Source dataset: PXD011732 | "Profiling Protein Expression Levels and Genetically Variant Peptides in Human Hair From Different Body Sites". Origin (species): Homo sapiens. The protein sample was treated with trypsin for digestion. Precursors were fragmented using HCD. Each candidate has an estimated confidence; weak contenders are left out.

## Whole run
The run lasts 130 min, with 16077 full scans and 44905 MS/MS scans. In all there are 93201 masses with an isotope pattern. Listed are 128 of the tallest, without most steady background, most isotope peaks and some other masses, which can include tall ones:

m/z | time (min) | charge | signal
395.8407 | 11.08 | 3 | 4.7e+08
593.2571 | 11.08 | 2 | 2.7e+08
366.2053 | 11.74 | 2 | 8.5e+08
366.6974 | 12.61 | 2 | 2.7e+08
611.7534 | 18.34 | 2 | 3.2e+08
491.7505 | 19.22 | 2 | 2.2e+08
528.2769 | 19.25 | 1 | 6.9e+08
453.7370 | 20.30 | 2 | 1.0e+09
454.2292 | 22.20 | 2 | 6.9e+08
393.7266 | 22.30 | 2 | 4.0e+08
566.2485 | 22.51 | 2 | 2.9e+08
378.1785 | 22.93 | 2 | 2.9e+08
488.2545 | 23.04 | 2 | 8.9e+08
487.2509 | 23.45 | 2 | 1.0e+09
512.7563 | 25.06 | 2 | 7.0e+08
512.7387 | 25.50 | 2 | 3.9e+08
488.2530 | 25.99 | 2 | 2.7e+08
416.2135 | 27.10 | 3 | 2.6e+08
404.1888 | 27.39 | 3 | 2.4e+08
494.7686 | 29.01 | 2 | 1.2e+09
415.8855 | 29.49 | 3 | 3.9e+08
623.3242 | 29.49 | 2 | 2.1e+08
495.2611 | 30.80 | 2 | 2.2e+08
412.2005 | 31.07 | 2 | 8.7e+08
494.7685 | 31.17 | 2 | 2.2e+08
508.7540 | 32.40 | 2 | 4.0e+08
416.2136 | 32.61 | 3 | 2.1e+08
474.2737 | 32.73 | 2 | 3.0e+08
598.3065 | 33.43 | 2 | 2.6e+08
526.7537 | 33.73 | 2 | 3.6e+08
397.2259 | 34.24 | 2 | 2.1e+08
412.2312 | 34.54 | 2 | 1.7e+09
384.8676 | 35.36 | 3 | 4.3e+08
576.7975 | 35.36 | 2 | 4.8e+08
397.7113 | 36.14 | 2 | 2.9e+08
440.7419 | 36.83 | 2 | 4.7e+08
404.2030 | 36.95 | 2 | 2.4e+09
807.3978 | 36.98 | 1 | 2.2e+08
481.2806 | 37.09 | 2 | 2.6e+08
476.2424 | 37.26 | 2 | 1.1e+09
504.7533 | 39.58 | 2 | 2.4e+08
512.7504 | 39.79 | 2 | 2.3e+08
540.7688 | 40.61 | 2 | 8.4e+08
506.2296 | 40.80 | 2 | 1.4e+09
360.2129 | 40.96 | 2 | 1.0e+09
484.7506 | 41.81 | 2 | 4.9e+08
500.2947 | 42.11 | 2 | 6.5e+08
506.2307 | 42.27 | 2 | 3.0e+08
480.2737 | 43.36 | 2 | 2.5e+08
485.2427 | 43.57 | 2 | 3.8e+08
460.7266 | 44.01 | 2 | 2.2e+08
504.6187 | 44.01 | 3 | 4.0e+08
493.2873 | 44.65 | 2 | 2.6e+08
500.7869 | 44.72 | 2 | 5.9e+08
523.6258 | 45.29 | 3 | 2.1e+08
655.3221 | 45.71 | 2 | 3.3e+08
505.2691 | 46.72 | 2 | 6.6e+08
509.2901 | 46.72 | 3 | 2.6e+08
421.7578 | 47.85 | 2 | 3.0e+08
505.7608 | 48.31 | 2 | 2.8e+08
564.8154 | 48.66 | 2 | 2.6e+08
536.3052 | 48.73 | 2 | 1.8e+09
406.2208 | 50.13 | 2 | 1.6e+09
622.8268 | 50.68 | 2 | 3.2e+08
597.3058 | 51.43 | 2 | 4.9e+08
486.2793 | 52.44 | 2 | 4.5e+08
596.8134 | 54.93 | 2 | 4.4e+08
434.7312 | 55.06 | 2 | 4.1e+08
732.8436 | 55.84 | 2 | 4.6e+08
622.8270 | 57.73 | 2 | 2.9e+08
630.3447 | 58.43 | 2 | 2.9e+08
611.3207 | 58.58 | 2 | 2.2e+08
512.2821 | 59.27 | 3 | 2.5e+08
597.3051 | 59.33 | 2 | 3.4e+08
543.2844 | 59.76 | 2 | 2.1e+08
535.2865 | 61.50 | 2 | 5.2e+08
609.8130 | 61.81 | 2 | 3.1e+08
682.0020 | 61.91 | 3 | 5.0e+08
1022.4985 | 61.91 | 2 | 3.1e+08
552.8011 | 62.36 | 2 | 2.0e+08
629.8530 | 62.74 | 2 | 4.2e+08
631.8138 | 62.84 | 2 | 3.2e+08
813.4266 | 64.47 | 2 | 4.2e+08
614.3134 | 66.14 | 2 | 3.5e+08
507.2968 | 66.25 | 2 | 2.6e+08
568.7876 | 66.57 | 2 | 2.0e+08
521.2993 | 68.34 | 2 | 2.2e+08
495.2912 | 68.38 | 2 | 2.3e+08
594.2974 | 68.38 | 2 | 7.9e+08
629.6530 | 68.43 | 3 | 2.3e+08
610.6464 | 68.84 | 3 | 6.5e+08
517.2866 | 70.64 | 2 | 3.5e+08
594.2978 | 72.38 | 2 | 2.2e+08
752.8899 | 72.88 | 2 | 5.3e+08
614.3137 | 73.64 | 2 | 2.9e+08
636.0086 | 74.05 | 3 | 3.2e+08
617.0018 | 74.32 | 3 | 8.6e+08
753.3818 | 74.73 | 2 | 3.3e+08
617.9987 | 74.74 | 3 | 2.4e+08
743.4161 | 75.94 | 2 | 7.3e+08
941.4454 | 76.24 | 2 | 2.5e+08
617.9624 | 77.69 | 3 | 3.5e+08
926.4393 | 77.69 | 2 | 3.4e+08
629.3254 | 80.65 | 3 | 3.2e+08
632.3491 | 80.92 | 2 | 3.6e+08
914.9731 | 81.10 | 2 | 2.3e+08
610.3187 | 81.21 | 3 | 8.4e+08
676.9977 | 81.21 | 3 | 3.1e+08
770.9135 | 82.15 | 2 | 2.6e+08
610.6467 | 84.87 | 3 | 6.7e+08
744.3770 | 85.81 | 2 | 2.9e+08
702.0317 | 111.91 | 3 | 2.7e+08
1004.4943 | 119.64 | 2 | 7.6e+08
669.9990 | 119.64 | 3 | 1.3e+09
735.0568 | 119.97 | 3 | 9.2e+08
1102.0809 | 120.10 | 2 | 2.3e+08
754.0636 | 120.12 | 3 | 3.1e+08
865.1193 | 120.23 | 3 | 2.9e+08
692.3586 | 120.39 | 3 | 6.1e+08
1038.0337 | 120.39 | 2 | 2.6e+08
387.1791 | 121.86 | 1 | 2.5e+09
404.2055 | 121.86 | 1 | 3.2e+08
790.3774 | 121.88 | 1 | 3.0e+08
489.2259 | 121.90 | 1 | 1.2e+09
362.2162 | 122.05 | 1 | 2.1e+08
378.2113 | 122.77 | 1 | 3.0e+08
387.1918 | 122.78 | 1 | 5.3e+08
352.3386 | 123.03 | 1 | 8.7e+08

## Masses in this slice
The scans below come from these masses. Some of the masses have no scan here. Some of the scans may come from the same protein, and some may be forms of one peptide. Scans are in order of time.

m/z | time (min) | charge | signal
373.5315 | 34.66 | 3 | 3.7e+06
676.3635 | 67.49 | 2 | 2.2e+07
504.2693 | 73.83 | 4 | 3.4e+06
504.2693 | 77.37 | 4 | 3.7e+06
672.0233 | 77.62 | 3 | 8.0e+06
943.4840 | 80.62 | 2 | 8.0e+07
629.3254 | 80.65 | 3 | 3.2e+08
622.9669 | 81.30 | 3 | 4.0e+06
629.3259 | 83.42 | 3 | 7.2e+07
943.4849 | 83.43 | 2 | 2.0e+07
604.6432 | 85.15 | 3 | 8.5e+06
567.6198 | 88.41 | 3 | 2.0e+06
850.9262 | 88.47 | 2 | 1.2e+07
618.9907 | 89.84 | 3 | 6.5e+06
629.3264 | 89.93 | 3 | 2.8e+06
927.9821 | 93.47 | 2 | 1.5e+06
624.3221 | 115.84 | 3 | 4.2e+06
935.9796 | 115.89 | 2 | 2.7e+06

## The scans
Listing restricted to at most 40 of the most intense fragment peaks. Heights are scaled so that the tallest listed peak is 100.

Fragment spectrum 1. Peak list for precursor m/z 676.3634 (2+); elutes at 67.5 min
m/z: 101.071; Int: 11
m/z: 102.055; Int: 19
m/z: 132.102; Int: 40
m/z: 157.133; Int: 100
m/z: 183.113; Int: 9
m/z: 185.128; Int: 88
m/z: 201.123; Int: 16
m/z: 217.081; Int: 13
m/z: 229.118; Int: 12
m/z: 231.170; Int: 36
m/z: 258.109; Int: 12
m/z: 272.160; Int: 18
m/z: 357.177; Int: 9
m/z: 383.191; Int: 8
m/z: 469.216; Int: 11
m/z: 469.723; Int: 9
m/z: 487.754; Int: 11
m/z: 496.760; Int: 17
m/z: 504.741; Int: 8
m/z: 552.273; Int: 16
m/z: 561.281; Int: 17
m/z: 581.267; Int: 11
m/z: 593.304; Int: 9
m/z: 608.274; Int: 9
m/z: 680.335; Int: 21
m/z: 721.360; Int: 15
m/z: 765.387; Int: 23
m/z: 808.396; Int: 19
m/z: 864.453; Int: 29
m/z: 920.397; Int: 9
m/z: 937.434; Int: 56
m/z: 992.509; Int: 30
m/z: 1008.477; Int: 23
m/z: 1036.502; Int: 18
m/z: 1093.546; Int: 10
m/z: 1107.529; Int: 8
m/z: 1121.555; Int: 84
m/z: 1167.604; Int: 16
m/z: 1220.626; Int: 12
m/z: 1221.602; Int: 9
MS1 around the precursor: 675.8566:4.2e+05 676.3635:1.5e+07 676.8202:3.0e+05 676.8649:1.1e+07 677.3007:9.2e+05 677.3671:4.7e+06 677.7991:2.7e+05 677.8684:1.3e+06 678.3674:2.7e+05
Possible peptides:
1) LASELNHVQEVL, near certain, 99%
Fragment ions:
132.102 y1
231.170 y2
1167.604 y10
185.128 b2
272.160 b3
765.387 b7
864.453 b8
992.509 b9
496.760 b9^2
1121.555 b10
561.281 b10^2
1220.626 b11
1221.602 y11-NH3
487.754 b9-H2O^2
552.273 b10-H2O^2
157.133 a2
201.123 int EV-CO
217.081 int SE
229.118 int EV
258.109 int QE
357.177 int ELN
101.071 imm Q
102.055 imm E

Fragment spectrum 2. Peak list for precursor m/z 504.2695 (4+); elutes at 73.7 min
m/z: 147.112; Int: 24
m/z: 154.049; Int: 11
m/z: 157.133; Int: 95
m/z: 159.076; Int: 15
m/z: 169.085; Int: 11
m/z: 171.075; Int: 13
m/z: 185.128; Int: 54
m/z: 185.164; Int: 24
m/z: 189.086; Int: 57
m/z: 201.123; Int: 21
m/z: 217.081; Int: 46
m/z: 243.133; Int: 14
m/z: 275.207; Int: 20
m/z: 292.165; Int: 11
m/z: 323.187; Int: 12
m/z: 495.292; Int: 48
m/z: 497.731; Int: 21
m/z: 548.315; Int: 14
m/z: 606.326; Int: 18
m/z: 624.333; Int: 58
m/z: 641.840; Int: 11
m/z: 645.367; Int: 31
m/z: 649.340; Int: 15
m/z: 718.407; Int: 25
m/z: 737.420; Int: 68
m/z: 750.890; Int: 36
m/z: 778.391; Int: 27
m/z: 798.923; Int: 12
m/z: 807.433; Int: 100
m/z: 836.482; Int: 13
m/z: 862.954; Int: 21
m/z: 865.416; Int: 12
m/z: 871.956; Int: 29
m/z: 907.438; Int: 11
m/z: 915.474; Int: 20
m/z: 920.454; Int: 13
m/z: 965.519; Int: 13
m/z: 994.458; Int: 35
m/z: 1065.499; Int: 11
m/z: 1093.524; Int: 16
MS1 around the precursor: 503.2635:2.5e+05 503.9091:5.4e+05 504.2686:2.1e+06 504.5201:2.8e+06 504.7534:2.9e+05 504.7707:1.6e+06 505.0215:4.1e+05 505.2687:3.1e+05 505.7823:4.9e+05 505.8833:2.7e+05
Possible peptides:
1) LASELNH[+57.0215]VQEVLEGYKK, likely, 65%
2) anything else, long shot, 35%
Fragment ions:
147.112 y1
275.207 y2
495.292 y4
624.333 y5
737.420 y6
836.482 y7
965.519 y8
750.890 y12^2
807.433 y13^2
871.956 y14^2
915.474 y15^2
185.128 b2
606.326 y5-H2O
798.923 y13-NH3^2
862.954 y14-H2O^2
157.133 a2
159.076 int AS
189.086 int SE-CO
217.081 int SE
243.133 int EL
292.165 int YK

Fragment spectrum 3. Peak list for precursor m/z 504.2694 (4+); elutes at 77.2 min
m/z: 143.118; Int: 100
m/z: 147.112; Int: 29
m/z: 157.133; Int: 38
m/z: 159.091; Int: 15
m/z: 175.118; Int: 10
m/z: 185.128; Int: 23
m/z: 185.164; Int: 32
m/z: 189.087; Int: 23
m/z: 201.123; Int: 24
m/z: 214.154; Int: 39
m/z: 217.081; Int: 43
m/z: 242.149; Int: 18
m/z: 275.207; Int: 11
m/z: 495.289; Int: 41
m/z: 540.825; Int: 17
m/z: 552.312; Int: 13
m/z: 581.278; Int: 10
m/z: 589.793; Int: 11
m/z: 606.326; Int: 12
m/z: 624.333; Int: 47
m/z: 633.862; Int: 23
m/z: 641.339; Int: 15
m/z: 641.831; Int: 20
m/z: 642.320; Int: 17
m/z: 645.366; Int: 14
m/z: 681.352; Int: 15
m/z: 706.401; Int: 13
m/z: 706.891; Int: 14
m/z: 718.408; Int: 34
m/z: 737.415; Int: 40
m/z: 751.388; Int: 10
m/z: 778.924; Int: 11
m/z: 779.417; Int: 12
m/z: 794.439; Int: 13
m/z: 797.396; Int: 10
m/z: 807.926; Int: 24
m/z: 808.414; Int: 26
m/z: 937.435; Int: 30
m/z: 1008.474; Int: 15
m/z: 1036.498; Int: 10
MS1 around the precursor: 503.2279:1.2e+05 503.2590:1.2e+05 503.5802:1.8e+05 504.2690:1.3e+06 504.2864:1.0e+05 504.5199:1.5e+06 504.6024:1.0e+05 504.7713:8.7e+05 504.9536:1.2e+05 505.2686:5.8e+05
Possible peptides:
1) [+57.0215]-LASELNHVQEVLEGYKK, toss-up, 40%
2) LASE[+57.0215]LNHVQEVLEGYKK, long shot, 15%
3) LASELNH[+57.0215]VQEVLEGYKK, long shot, 10%
4) anything else, long shot, 35%
Fragment ions (top candidate):
147.112 y1
275.207 y2
495.289 y4
624.333 y5
737.415 y6
778.924 y13^2
242.149 b2
589.793 b10^2
606.326 y5-H2O
581.278 b10-NH3^2
751.388 b13-H2O^2
143.118 a1
214.154 a2
189.087 int SE-CO
217.081 int SE

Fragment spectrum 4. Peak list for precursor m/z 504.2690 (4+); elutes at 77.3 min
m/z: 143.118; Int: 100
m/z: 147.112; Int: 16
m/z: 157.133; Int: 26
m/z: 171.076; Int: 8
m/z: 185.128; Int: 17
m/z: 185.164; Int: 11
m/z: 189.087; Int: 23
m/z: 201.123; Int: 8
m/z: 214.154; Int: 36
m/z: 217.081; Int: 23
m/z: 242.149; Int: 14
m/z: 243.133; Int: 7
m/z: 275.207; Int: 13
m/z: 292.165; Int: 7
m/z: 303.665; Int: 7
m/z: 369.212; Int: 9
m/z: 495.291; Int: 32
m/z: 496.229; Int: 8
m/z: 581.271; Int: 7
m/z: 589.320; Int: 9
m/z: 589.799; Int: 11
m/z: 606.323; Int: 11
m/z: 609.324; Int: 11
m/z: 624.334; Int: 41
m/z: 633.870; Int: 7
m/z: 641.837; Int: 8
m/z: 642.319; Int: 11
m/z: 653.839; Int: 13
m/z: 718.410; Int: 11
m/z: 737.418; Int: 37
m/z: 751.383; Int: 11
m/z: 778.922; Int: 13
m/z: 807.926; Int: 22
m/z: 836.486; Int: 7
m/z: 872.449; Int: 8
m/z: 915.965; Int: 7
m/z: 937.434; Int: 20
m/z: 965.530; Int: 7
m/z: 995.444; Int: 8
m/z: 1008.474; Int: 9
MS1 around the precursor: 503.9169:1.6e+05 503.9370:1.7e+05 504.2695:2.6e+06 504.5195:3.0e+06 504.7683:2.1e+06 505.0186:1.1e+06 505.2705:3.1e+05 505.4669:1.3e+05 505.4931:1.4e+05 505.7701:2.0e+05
Possible peptides:
1) [+57.0215]-LASELNHVQEVLEGYKK, toss-up, 40%
2) LASE[+57.0215]LNHVQEVLEGYKK, long shot, 15%
3) LASELNH[+57.0215]VQEVLEGYKK, long shot, 10%
4) anything else, long shot, 35%
Fragment ions (top candidate):
147.112 y1
275.207 y2
495.291 y4
624.334 y5
737.418 y6
369.212 y6^2
836.486 y7
965.530 y8
778.922 y13^2
242.149 b2
606.323 y5-H2O
303.665 y5-H2O^2
751.383 b13-H2O^2
143.118 a1
214.154 a2
189.087 int SE-CO
217.081 int SE
243.133 int EL
292.165 int YK

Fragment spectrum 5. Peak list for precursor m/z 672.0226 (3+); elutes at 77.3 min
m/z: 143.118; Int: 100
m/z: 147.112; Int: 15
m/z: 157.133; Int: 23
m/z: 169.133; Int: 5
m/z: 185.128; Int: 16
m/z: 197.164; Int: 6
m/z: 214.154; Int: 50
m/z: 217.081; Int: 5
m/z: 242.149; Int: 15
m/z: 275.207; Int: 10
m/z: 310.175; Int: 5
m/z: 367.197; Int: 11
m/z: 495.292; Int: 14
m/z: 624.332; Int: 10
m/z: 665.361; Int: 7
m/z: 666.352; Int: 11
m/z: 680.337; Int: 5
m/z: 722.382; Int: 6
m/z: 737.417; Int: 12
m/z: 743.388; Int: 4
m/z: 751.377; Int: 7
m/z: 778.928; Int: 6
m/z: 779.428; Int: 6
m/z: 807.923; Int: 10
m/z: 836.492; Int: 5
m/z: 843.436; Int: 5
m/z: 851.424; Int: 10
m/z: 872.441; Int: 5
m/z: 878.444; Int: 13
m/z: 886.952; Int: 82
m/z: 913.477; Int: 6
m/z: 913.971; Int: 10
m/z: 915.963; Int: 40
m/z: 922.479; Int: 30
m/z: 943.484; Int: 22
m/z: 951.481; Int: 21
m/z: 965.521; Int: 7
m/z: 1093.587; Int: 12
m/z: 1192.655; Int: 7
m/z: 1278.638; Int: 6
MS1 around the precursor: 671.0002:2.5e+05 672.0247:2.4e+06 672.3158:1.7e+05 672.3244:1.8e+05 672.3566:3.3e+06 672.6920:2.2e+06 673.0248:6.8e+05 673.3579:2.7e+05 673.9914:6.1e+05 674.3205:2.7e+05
Possible peptides:
1) [+57.0215]-LASELNHVQEVLEGYKK, very likely, 85%
2) anything else, long shot, 15%
Fragment ions:
147.112 y1
275.207 y2
495.292 y4
624.332 y5
737.417 y6
836.492 y7
965.521 y8
1093.587 y9
1192.655 y10
665.361 y11^2
722.382 y12^2
778.928 y13^2
886.952 y15^2
922.479 y16^2
242.149 b2
878.444 y15-NH3^2
913.477 y16-H2O^2
913.971 y16-NH3^2
751.377 b13-H2O^2
143.118 a1
214.154 a2
666.352 prec-NH3^3
217.081 int SE
779.428 y13^2 isotope

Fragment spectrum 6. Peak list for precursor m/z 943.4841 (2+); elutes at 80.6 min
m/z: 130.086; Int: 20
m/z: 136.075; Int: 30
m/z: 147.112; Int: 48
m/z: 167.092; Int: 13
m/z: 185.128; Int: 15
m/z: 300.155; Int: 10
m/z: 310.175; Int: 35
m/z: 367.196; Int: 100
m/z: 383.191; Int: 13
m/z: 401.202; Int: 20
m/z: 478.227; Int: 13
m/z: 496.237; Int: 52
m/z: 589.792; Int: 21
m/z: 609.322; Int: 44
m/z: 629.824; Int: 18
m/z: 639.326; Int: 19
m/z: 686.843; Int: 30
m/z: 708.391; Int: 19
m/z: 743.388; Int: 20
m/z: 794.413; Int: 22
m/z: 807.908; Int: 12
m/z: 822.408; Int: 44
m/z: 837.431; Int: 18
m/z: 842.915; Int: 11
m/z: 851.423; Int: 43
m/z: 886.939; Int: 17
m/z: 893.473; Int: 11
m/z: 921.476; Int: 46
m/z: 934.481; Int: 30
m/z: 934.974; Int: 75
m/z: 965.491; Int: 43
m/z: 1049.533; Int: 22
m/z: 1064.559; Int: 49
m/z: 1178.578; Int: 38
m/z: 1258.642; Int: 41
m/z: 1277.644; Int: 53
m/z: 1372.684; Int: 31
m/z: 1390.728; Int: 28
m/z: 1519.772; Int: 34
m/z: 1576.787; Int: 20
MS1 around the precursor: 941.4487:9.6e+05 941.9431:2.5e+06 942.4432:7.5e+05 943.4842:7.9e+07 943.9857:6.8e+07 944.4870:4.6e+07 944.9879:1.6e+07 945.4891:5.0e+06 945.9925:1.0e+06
Relative to scan 5, the neutral mass is about 128.09 Da lighter. The peaks in common include that scan's y1. Moved by the same mass: that scan's y4 to 367.196 (y3 here), y5 to 496.237 (y4 here), y6 to 609.322 (y5 here), y7 to 708.391 (y6 here), y8 to 837.431 (y7 here).
Possible peptides:
1) LASELNH[+57.0215]VQEVLEGYK, very likely, 90%
Fragment ions:
147.112 y1
310.175 y2
367.196 y3
496.237 y4
609.322 y5
708.391 y6
837.431 y7
965.491 y8
1064.559 y9
1258.642 y10
629.824 y10^2
1372.684 y11
686.843 y11^2
743.388 y12^2
807.908 y13^2
851.423 y14^2
886.939 y15^2
185.128 b2
401.202 b4
822.408 b7
921.476 b8
1049.533 b9
1178.578 b10
589.792 b10^2
1277.644 b11
639.326 b11^2
1390.728 b12
1519.772 b13
1576.787 b14
130.086 y1-NH3
478.227 y4-H2O
842.915 y14-NH3^2
383.191 b4-H2O
794.413 a7
934.481 prec-H2O^2
934.974 prec-NH3^2
300.155 int LEG
136.075 imm Y

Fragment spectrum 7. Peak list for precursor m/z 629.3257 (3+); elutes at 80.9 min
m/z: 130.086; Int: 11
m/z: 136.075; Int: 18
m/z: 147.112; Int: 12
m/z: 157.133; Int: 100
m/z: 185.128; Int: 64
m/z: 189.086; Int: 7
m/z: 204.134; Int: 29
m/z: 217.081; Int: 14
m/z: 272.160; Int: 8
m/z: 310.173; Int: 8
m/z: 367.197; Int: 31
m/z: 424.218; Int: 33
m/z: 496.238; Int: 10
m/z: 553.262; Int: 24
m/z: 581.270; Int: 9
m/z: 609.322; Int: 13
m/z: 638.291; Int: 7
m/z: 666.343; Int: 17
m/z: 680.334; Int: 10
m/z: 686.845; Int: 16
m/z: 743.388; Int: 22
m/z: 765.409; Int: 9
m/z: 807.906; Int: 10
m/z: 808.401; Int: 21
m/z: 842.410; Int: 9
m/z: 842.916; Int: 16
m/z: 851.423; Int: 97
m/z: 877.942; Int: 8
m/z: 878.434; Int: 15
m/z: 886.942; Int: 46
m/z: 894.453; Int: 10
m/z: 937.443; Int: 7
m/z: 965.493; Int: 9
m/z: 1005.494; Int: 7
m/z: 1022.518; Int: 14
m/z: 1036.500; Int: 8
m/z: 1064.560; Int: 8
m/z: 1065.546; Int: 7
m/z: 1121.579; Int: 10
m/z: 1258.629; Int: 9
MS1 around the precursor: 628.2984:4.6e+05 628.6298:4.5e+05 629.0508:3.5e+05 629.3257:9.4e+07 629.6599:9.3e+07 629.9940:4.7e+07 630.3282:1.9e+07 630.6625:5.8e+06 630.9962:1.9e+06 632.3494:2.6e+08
The same neutral mass as scan 6, in a different charge state and at about the same time. A modification may sit on another residue here, which would move the fragments between the two sites. Recurring here: that scan's y2, y3, y10, y11^2, y12^2, y13^2, y14^2 and y15^2.
Possible peptides:
1) LASELNHVQEVLE[+57.0215]GYK, toss-up, 60%
2) anything else, toss-up, 40%
Fragment ions:
147.112 y1
310.173 y2
367.197 y3
553.262 y4
666.343 y5
765.409 y6
894.453 y7
1022.518 y8
1258.629 y10
686.845 y11^2
743.388 y12^2
807.906 y13^2
851.423 y14^2
886.942 y15^2
185.128 b2
272.160 b3
130.086 y1-NH3
1005.494 y8-NH3
842.410 y14-H2O^2
842.916 y14-NH3^2
877.942 y15-H2O^2
878.434 y15-NH3^2
424.218 b8-NH3^2
157.133 a2
189.086 int SE-CO
217.081 int SE
136.075 imm Y

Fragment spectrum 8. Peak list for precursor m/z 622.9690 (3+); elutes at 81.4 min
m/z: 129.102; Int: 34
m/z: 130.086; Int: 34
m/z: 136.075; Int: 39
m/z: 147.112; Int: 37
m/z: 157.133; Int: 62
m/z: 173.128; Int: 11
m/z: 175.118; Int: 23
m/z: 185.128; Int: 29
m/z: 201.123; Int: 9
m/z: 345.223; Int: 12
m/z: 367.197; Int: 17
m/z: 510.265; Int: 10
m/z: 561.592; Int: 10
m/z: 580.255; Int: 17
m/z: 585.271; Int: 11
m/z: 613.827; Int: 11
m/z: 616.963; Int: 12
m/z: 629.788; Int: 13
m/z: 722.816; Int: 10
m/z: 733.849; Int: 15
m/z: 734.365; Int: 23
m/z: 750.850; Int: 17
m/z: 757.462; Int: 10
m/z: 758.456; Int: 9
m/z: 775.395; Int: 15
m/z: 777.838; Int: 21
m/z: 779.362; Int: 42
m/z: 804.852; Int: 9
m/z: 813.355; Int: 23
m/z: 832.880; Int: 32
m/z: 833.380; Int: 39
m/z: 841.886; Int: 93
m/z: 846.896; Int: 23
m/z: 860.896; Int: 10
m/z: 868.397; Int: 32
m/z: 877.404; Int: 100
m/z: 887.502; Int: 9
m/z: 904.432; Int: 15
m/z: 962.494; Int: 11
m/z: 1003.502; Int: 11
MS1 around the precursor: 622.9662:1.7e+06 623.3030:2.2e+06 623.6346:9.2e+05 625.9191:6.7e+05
Against scan 6, the neutral mass is about 19.07 Da lighter. The peaks in common include that scan's b2, y1 and y3. Moved by the same mass, divided by the ion's charge: that scan's b10^2 to 580.255, b11^2 to 629.788, y12^2 to 733.849, y14^2 to 841.886, y15^2 to 877.404.
Possible peptides:
1) LASELNHVQEVLEGYK + a calcium ion in place of two protons (+37.947 Da) (site open), very likely, 90%
Fragment ions:
147.112 y1
367.197 y3
733.849 y12^2
841.886 y14^2
561.592 y14^3
877.404 y15^2
585.271 y15^3
185.128 b2
580.255 b10^2
629.788 b11^2
750.850 b13^2
779.362 b14^2
860.896 b15^2
129.102 y1-H2O
130.086 y1-NH3
832.880 y14-H2O^2
833.380 y14-NH3^2
868.397 y15-H2O^2
157.133 a2
616.963 prec-H2O^3
136.075 imm Y

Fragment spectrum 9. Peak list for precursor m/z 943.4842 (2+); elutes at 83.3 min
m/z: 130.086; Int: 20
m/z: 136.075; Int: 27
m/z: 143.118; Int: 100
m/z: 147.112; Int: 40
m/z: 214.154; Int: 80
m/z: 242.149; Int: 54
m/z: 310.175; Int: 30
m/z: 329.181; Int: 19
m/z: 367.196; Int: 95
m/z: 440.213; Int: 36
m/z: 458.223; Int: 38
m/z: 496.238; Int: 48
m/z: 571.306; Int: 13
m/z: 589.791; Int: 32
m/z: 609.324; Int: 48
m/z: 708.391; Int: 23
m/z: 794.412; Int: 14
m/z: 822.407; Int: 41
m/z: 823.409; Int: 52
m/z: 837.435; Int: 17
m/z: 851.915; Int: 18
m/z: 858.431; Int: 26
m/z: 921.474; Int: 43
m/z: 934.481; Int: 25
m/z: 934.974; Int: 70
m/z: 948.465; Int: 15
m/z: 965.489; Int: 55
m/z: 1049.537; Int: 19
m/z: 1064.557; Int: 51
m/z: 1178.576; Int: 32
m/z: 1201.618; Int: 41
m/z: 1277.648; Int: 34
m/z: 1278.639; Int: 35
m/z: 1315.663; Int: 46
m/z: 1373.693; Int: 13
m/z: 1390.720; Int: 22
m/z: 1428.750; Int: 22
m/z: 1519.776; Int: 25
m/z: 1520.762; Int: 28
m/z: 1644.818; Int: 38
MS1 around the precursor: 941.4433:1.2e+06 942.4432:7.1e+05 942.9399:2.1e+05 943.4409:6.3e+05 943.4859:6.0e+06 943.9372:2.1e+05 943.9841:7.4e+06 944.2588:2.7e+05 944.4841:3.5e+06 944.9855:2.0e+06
The same precursor as scan 6, but 3 min later. A modification may sit on another residue here, which would move the fragments between the two sites. The peaks in common include scan 6's y2, y3, y4, y5, y6, y7, y8 and y9.
Possible peptides:
1) [+57.0215]-LASELNHVQEVLEGYK, very likely, 85%
2) anything else, long shot, 15%
Fragment ions:
147.112 y1
310.175 y2
367.196 y3
496.238 y4
609.324 y5
708.391 y6
837.435 y7
965.489 y8
1064.557 y9
1201.618 y10
1315.663 y11
1428.750 y12
1644.818 y14
858.431 y15^2
242.149 b2
329.181 b3
458.223 b4
571.306 b5
822.407 b7
921.474 b8
1049.537 b9
1178.576 b10
589.791 b10^2
1277.648 b11
1390.720 b12
1519.776 b13
130.086 y1-NH3
948.465 y8-NH3
440.213 b4-H2O
1373.693 b12-NH3
143.118 a1
214.154 a2
794.412 a7
934.481 prec-H2O^2
934.974 prec-NH3^2
136.075 imm Y

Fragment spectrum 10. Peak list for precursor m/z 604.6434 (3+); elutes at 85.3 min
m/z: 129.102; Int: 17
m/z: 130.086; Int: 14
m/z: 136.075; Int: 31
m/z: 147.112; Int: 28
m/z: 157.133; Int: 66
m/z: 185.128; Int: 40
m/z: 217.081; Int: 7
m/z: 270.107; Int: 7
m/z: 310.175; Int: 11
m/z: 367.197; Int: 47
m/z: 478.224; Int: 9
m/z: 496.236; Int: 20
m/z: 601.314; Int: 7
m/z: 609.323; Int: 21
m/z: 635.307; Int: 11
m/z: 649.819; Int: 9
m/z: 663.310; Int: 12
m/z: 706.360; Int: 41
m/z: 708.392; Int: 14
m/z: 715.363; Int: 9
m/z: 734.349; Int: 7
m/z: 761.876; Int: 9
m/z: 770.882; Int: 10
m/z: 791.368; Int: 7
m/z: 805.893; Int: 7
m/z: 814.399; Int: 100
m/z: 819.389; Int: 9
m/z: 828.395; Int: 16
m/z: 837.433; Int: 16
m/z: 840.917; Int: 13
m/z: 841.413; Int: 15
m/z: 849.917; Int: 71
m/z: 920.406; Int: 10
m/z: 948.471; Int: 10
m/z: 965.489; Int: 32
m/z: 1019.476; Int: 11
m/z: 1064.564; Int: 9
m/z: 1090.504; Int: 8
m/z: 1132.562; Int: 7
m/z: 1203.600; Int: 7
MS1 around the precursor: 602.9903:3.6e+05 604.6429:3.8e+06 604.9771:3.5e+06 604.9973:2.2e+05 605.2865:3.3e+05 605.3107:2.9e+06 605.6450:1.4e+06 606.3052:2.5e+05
Relative to scan 6, the neutral mass is about 74.05 Da lighter. The peaks in common include that scan's y2, y3, y4, y5, y6, y7, y8 and y9. Shifted by that mass, divided by the ion's charge: that scan's b11 to 1203.600, y11^2 to 649.819, y12^2 to 706.360, y13^2 to 770.882, y14^2 to 814.399.
Possible peptides:
1) LASELN[-17.0265]HVQEVLEGYK, likely, 75%
2) anything else, long shot, 25%
Fragment ions:
147.112 y1
310.175 y2
367.197 y3
496.236 y4
609.323 y5
708.392 y6
837.433 y7
965.489 y8
1064.564 y9
601.314 y10^2
649.819 y11^2
706.360 y12^2
770.882 y13^2
814.399 y14^2
849.917 y15^2
185.128 b2
1203.600 b11
129.102 y1-H2O
130.086 y1-NH3
478.224 y4-H2O
948.471 y8-NH3
761.876 y13-H2O^2
805.893 y14-NH3^2
840.917 y15-H2O^2
841.413 y15-NH3^2
157.133 a2
217.081 int SE
136.075 imm Y

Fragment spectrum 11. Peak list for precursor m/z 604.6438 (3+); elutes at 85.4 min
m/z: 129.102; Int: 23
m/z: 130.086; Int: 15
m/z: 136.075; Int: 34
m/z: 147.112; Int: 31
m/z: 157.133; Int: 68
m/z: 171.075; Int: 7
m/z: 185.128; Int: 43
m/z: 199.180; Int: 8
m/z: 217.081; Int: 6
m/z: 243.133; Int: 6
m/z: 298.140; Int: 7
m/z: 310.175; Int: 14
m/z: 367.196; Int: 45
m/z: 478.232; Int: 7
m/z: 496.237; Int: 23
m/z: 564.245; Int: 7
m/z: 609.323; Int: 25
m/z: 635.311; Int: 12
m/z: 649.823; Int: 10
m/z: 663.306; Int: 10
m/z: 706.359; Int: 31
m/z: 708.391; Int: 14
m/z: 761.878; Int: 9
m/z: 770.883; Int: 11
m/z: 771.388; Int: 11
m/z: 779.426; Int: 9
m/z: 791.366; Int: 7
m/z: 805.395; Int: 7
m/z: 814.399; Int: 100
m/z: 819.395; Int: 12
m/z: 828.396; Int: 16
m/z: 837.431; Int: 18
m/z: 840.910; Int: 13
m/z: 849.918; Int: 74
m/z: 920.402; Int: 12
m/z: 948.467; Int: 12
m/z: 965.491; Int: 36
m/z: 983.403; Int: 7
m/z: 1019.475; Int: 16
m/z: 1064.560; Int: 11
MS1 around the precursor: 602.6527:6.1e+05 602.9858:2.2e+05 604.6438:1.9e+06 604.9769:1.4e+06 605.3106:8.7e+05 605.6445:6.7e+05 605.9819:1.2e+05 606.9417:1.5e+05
Against scan 6, this peptide measures about 74.04 Da lighter. Recurring here: that scan's y2, y3, y4, y5, y6, y7, y8 and y9. Moved by the same mass, divided by the ion's charge: scan 6's y11^2 to 649.823, y12^2 to 706.359, y13^2 to 770.883, y14^2 to 814.399, y15^2 to 849.918.
Possible peptides:
1) LASELN[-17.0265]HVQEVLEGYK, likely, 75%
2) anything else, long shot, 25%
Fragment ions:
147.112 y1
310.175 y2
367.196 y3
496.237 y4
609.323 y5
708.391 y6
837.431 y7
965.491 y8
1064.560 y9
649.823 y11^2
706.359 y12^2
770.883 y13^2
814.399 y14^2
849.918 y15^2
185.128 b2
129.102 y1-H2O
130.086 y1-NH3
478.232 y4-H2O
948.467 y8-NH3
761.878 y13-H2O^2
805.395 y14-H2O^2
840.910 y15-H2O^2
157.133 a2
217.081 int SE
243.133 int EL
136.075 imm Y
771.388 y13^2 isotope

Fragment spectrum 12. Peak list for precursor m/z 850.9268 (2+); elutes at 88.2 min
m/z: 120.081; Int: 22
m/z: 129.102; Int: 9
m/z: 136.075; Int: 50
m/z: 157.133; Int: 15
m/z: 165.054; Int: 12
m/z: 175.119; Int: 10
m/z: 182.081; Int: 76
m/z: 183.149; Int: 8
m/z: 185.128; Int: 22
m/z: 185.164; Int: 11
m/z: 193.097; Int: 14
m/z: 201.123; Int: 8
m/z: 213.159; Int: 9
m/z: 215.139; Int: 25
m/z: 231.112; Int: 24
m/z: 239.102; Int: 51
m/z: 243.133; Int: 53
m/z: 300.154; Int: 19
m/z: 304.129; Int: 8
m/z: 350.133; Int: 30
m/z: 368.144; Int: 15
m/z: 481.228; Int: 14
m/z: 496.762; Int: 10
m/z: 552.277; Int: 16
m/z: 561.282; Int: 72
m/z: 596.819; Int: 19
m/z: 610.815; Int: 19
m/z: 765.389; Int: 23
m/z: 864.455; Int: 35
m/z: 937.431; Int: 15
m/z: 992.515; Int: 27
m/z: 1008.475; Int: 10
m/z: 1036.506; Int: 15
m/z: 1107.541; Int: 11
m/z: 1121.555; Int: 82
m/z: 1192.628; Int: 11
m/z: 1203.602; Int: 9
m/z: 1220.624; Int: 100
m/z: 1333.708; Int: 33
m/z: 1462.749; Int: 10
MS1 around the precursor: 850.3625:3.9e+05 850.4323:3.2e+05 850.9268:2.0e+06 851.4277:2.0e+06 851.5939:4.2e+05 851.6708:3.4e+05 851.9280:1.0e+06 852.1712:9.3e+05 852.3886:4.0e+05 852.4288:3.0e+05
Compared with scan 1, the neutral mass is about 349.13 Da heavier. The peaks in common include scan 1's b2, b7, b8, b9, b9^2, b10, b10^2 and b11. Moved by the same mass: scan 1's y1 to 481.228 (y4 here).
Possible peptides:
1) LASELNHVQEVLEGY, near certain, 99%
Fragment ions:
182.081 y1
239.102 y2
368.144 y3
481.228 y4
185.128 b2
765.389 b7
864.455 b8
992.515 b9
496.762 b9^2
1121.555 b10
561.282 b10^2
1220.624 b11
610.815 b11^2
1333.708 b12
1462.749 b13
350.133 y3-H2O
552.277 b10-H2O^2
1203.602 b11-NH3
157.133 a2
1192.628 a11
185.164 int VL-CO
213.159 int VL
215.139 int EL-CO
243.133 int EL
300.154 int LEG
136.075 imm Y

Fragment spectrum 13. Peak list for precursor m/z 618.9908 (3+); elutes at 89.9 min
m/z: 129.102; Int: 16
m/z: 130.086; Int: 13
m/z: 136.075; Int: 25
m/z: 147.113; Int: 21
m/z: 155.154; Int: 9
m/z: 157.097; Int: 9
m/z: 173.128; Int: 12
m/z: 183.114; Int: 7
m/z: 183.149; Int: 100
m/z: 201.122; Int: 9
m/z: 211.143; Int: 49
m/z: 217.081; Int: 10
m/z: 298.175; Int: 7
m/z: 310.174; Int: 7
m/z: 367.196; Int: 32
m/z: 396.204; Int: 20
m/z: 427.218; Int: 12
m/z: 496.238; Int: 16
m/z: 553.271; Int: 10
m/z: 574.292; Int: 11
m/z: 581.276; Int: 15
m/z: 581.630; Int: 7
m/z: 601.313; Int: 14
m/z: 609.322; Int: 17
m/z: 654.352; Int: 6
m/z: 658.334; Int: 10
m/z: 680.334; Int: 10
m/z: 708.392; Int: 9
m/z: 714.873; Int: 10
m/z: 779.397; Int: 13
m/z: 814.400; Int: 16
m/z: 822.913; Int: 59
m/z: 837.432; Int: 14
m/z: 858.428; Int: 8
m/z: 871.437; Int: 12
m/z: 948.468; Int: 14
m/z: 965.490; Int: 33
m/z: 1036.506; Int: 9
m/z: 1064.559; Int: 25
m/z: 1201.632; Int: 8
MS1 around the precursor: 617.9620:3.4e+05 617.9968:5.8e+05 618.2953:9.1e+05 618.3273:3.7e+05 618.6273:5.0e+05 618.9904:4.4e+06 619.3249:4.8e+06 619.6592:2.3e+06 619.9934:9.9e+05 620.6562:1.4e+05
Compared with scan 6, the neutral mass is about 31.00 Da lighter. Recurring here: that scan's y2, y3, y4, y5, y6, y7, y8 and y9. Moved by the same mass, divided by the ion's charge: that scan's b10^2 to 574.292.
Possible peptides:
1) [+26.0157]-LASELNHVQEVLEGYK, likely, 70%
2) anything else, long shot, 30%
Fragment ions:
147.113 y1
310.174 y2
367.196 y3
496.238 y4
609.322 y5
708.392 y6
837.432 y7
965.490 y8
1064.559 y9
601.313 y10^2
658.334 y11^2
714.873 y12^2
779.397 y13^2
822.913 y14^2
858.428 y15^2
211.143 b2
298.175 b3
427.218 b4
396.204 b7^2
574.292 b10^2
129.102 y1-H2O
130.086 y1-NH3
948.468 y8-NH3
814.400 y14-NH3^2
183.149 a2
217.081 int SE
136.075 imm Y

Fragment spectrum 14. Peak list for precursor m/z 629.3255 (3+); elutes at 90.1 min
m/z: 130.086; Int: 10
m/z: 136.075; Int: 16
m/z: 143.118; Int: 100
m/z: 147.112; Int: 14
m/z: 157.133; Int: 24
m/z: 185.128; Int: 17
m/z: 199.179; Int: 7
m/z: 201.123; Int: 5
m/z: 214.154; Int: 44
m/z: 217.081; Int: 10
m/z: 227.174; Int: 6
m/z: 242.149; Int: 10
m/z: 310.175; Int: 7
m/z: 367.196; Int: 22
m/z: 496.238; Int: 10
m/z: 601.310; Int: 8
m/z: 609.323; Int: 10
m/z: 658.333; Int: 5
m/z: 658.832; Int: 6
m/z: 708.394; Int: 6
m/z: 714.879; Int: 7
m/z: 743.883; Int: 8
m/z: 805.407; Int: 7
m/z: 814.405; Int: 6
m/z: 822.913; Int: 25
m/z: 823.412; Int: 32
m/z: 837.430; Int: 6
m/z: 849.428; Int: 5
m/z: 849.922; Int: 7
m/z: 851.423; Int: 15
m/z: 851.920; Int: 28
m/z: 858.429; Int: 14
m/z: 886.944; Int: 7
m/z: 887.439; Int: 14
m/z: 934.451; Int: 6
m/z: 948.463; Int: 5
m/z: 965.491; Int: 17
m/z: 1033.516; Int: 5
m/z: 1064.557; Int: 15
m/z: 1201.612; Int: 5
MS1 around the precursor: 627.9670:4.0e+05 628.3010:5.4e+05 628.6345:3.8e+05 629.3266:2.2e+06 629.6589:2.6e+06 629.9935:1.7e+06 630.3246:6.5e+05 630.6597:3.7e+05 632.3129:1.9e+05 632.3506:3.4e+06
The same neutral mass as scan 9, in a different charge state, but 7 min later. Shared peaks include that scan's y4, y5, y6, y7, y8, y9, y10 and y15^2.
Possible peptides:
1) [+57.0215]-LASELNHVQEVLEGYK, toss-up, 60%
2) LASE[+57.0215]LNHVQEVLEGYK, long shot, 15%
3) anything else, long shot, 25%
Fragment ions (top candidate):
147.112 y1
310.175 y2
367.196 y3
496.238 y4
609.323 y5
708.394 y6
837.430 y7
965.491 y8
1064.557 y9
1201.612 y10
601.310 y10^2
658.333 y11^2
714.879 y12^2
822.913 y14^2
858.429 y15^2
242.149 b2
130.086 y1-NH3
948.463 y8-NH3
814.405 y14-NH3^2
849.428 y15-H2O^2
849.922 y15-NH3^2
143.118 a1
214.154 a2
217.081 int SE
136.075 imm Y
658.832 y11^2 isotope
823.412 y14^2 isotope

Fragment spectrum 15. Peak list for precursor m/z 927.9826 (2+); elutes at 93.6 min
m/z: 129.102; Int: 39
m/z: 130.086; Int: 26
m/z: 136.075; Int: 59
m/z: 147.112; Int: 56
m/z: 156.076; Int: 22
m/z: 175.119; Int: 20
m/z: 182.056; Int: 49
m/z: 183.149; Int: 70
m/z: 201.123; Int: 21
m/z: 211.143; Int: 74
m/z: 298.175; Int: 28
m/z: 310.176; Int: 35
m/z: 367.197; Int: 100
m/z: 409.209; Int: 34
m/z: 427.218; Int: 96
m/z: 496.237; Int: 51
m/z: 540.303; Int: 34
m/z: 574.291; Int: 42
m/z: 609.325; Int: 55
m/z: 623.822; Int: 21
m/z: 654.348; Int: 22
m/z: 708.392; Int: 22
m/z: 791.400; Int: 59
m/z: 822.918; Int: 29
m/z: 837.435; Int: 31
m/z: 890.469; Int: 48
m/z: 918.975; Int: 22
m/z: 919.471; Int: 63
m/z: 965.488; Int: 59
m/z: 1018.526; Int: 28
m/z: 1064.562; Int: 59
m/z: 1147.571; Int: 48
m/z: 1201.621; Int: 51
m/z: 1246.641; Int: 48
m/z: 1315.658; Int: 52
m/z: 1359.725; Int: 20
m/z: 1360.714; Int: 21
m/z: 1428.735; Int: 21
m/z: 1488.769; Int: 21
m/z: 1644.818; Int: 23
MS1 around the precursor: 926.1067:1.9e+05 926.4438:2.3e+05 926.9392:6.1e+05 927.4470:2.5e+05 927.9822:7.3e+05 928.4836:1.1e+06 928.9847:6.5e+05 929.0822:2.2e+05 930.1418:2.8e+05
Against scan 6, the neutral mass is about 31.00 Da lighter. Shared peaks include scan 6's y2, y3, y4, y5, y6, y7, y8 and y9. Moved by the same mass, divided by the ion's charge: scan 6's b7 to 791.400, b8 to 890.469, b9 to 1018.526, b10 to 1147.571, b10^2 to 574.291.
Possible peptides:
1) [+26.0157]-LASELNHVQEVLEGYK, likely, 80%
2) anything else, long shot, 20%
Fragment ions:
147.112 y1
310.176 y2
367.197 y3
496.237 y4
609.325 y5
708.392 y6
837.435 y7
965.488 y8
1064.562 y9
1201.621 y10
1315.658 y11
1428.735 y12
1644.818 y14
822.918 y14^2
211.143 b2
298.175 b3
427.218 b4
540.303 b5
654.348 b6
791.400 b7
890.469 b8
1018.526 b9
1147.571 b10
574.291 b10^2
1246.641 b11
623.822 b11^2
1359.725 b12
1488.769 b13
129.102 y1-H2O
130.086 y1-NH3
409.209 b4-H2O
183.149 a2
918.975 prec-H2O^2
919.471 prec-NH3^2
136.075 imm Y

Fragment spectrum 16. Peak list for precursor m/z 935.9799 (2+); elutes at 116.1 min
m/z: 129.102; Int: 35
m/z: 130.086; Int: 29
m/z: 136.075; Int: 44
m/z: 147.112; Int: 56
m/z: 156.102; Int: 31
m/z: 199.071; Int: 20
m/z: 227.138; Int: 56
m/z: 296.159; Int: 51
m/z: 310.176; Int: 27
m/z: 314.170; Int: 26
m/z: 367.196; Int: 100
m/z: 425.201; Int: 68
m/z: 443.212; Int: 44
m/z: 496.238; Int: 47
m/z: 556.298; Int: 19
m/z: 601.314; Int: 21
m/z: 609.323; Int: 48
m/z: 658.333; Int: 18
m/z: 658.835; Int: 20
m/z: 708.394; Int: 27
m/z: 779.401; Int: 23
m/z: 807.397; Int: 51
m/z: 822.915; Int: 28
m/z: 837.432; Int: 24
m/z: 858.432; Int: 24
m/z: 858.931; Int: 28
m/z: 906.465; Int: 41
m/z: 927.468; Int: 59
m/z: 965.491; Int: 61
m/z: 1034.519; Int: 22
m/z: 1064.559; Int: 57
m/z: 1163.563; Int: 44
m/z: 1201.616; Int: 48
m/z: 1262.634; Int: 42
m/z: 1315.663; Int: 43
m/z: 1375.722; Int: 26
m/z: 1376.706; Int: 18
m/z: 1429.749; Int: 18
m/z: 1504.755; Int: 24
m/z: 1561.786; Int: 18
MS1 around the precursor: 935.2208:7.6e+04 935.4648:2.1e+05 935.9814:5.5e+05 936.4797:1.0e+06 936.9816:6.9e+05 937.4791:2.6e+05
Compared with scan 6, the neutral mass is about 15.01 Da lighter. Shared peaks include that scan's y2, y3, y4, y5, y6, y7, y8 and y9. Shifted by that mass: scan 6's b7 to 807.397, b8 to 906.465, b9 to 1034.519, b10 to 1163.563, b11 to 1262.634.
Possible peptides:
1) [+42.0106]-LASELNHVQEVLEGYK, very likely, 90%
Fragment ions:
147.112 y1
310.176 y2
367.196 y3
496.238 y4
609.323 y5
708.394 y6
837.432 y7
965.491 y8
1064.559 y9
1201.616 y10
601.314 y10^2
1315.663 y11
658.333 y11^2
779.401 y13^2
822.915 y14^2
858.432 y15^2
156.102 b1
227.138 b2
314.170 b3
443.212 b4
556.298 b5
807.397 b7
906.465 b8
1034.519 b9
1163.563 b10
1262.634 b11
1375.722 b12
1504.755 b13
1561.786 b14
129.102 y1-H2O
130.086 y1-NH3
296.159 b3-H2O
425.201 b4-H2O
927.468 prec-NH3^2
136.075 imm Y
658.835 y11^2 isotope
858.931 y15^2 isotope

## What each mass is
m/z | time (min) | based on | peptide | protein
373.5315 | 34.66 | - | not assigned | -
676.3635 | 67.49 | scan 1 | LASELNHVQEVL | KRT86 (or a close relative)
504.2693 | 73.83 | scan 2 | LASELNH[+57.0215]VQEVLEGYKK (uncertain) | KRT86 (or a close relative), if the peptide is right
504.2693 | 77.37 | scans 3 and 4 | [+57.0215]-LASELNHVQEVLEGYKK (only a guess) | KRT86 (or a close relative), if the peptide is right
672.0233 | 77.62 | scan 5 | [+57.0215]-LASELNHVQEVLEGYKK | KRT86 (or a close relative)
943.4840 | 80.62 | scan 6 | LASELNH[+57.0215]VQEVLEGYK | KRT86 (or a close relative)
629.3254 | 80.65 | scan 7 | LASELNHVQEVLE[+57.0215]GYK (uncertain) | KRT86 (or a close relative), if the peptide is right
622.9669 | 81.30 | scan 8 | LASELNHVQEVLEGYK plus a calcium ion in place of two protons (+37.947 Da), site not determined | KRT86 (or a close relative)
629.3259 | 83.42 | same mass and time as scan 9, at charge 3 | [+57.0215]-LASELNHVQEVLEGYK | KRT86 (or a close relative)
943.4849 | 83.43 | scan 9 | [+57.0215]-LASELNHVQEVLEGYK | KRT86 (or a close relative)
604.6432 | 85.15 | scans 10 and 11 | LASELN[-17.0265]HVQEVLEGYK (uncertain) | KRT86 (or a close relative), if the peptide is right
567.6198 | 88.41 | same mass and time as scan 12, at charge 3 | LASELNHVQEVLEGY | KRT86 (or a close relative)
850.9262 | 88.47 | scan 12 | LASELNHVQEVLEGY | KRT86 (or a close relative)
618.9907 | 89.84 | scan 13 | [+26.0157]-LASELNHVQEVLEGYK (uncertain) | KRT86 (or a close relative), if the peptide is right
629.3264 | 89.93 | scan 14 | [+57.0215]-LASELNHVQEVLEGYK (uncertain) | KRT86 (or a close relative), if the peptide is right
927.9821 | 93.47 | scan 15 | [+26.0157]-LASELNHVQEVLEGYK (uncertain) | KRT86 (or a close relative), if the peptide is right
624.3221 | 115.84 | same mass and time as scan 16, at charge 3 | [+42.0106]-LASELNHVQEVLEGYK | KRT86 (or a close relative)
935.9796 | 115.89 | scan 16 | [+42.0106]-LASELNHVQEVLEGYK | KRT86 (or a close relative)

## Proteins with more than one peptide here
- Scans 1, 5, 6, 8, 9, 12 and 16: 4 peptides of Keratin, type II cuticular Hb6 (KRT86, O43790). These scans cover residues 176-192 of its 486 residues. Each could also come from a close relative. Scans 2, 3, 4, 7, 10, 11, 13, 14 and 15 may belong here too.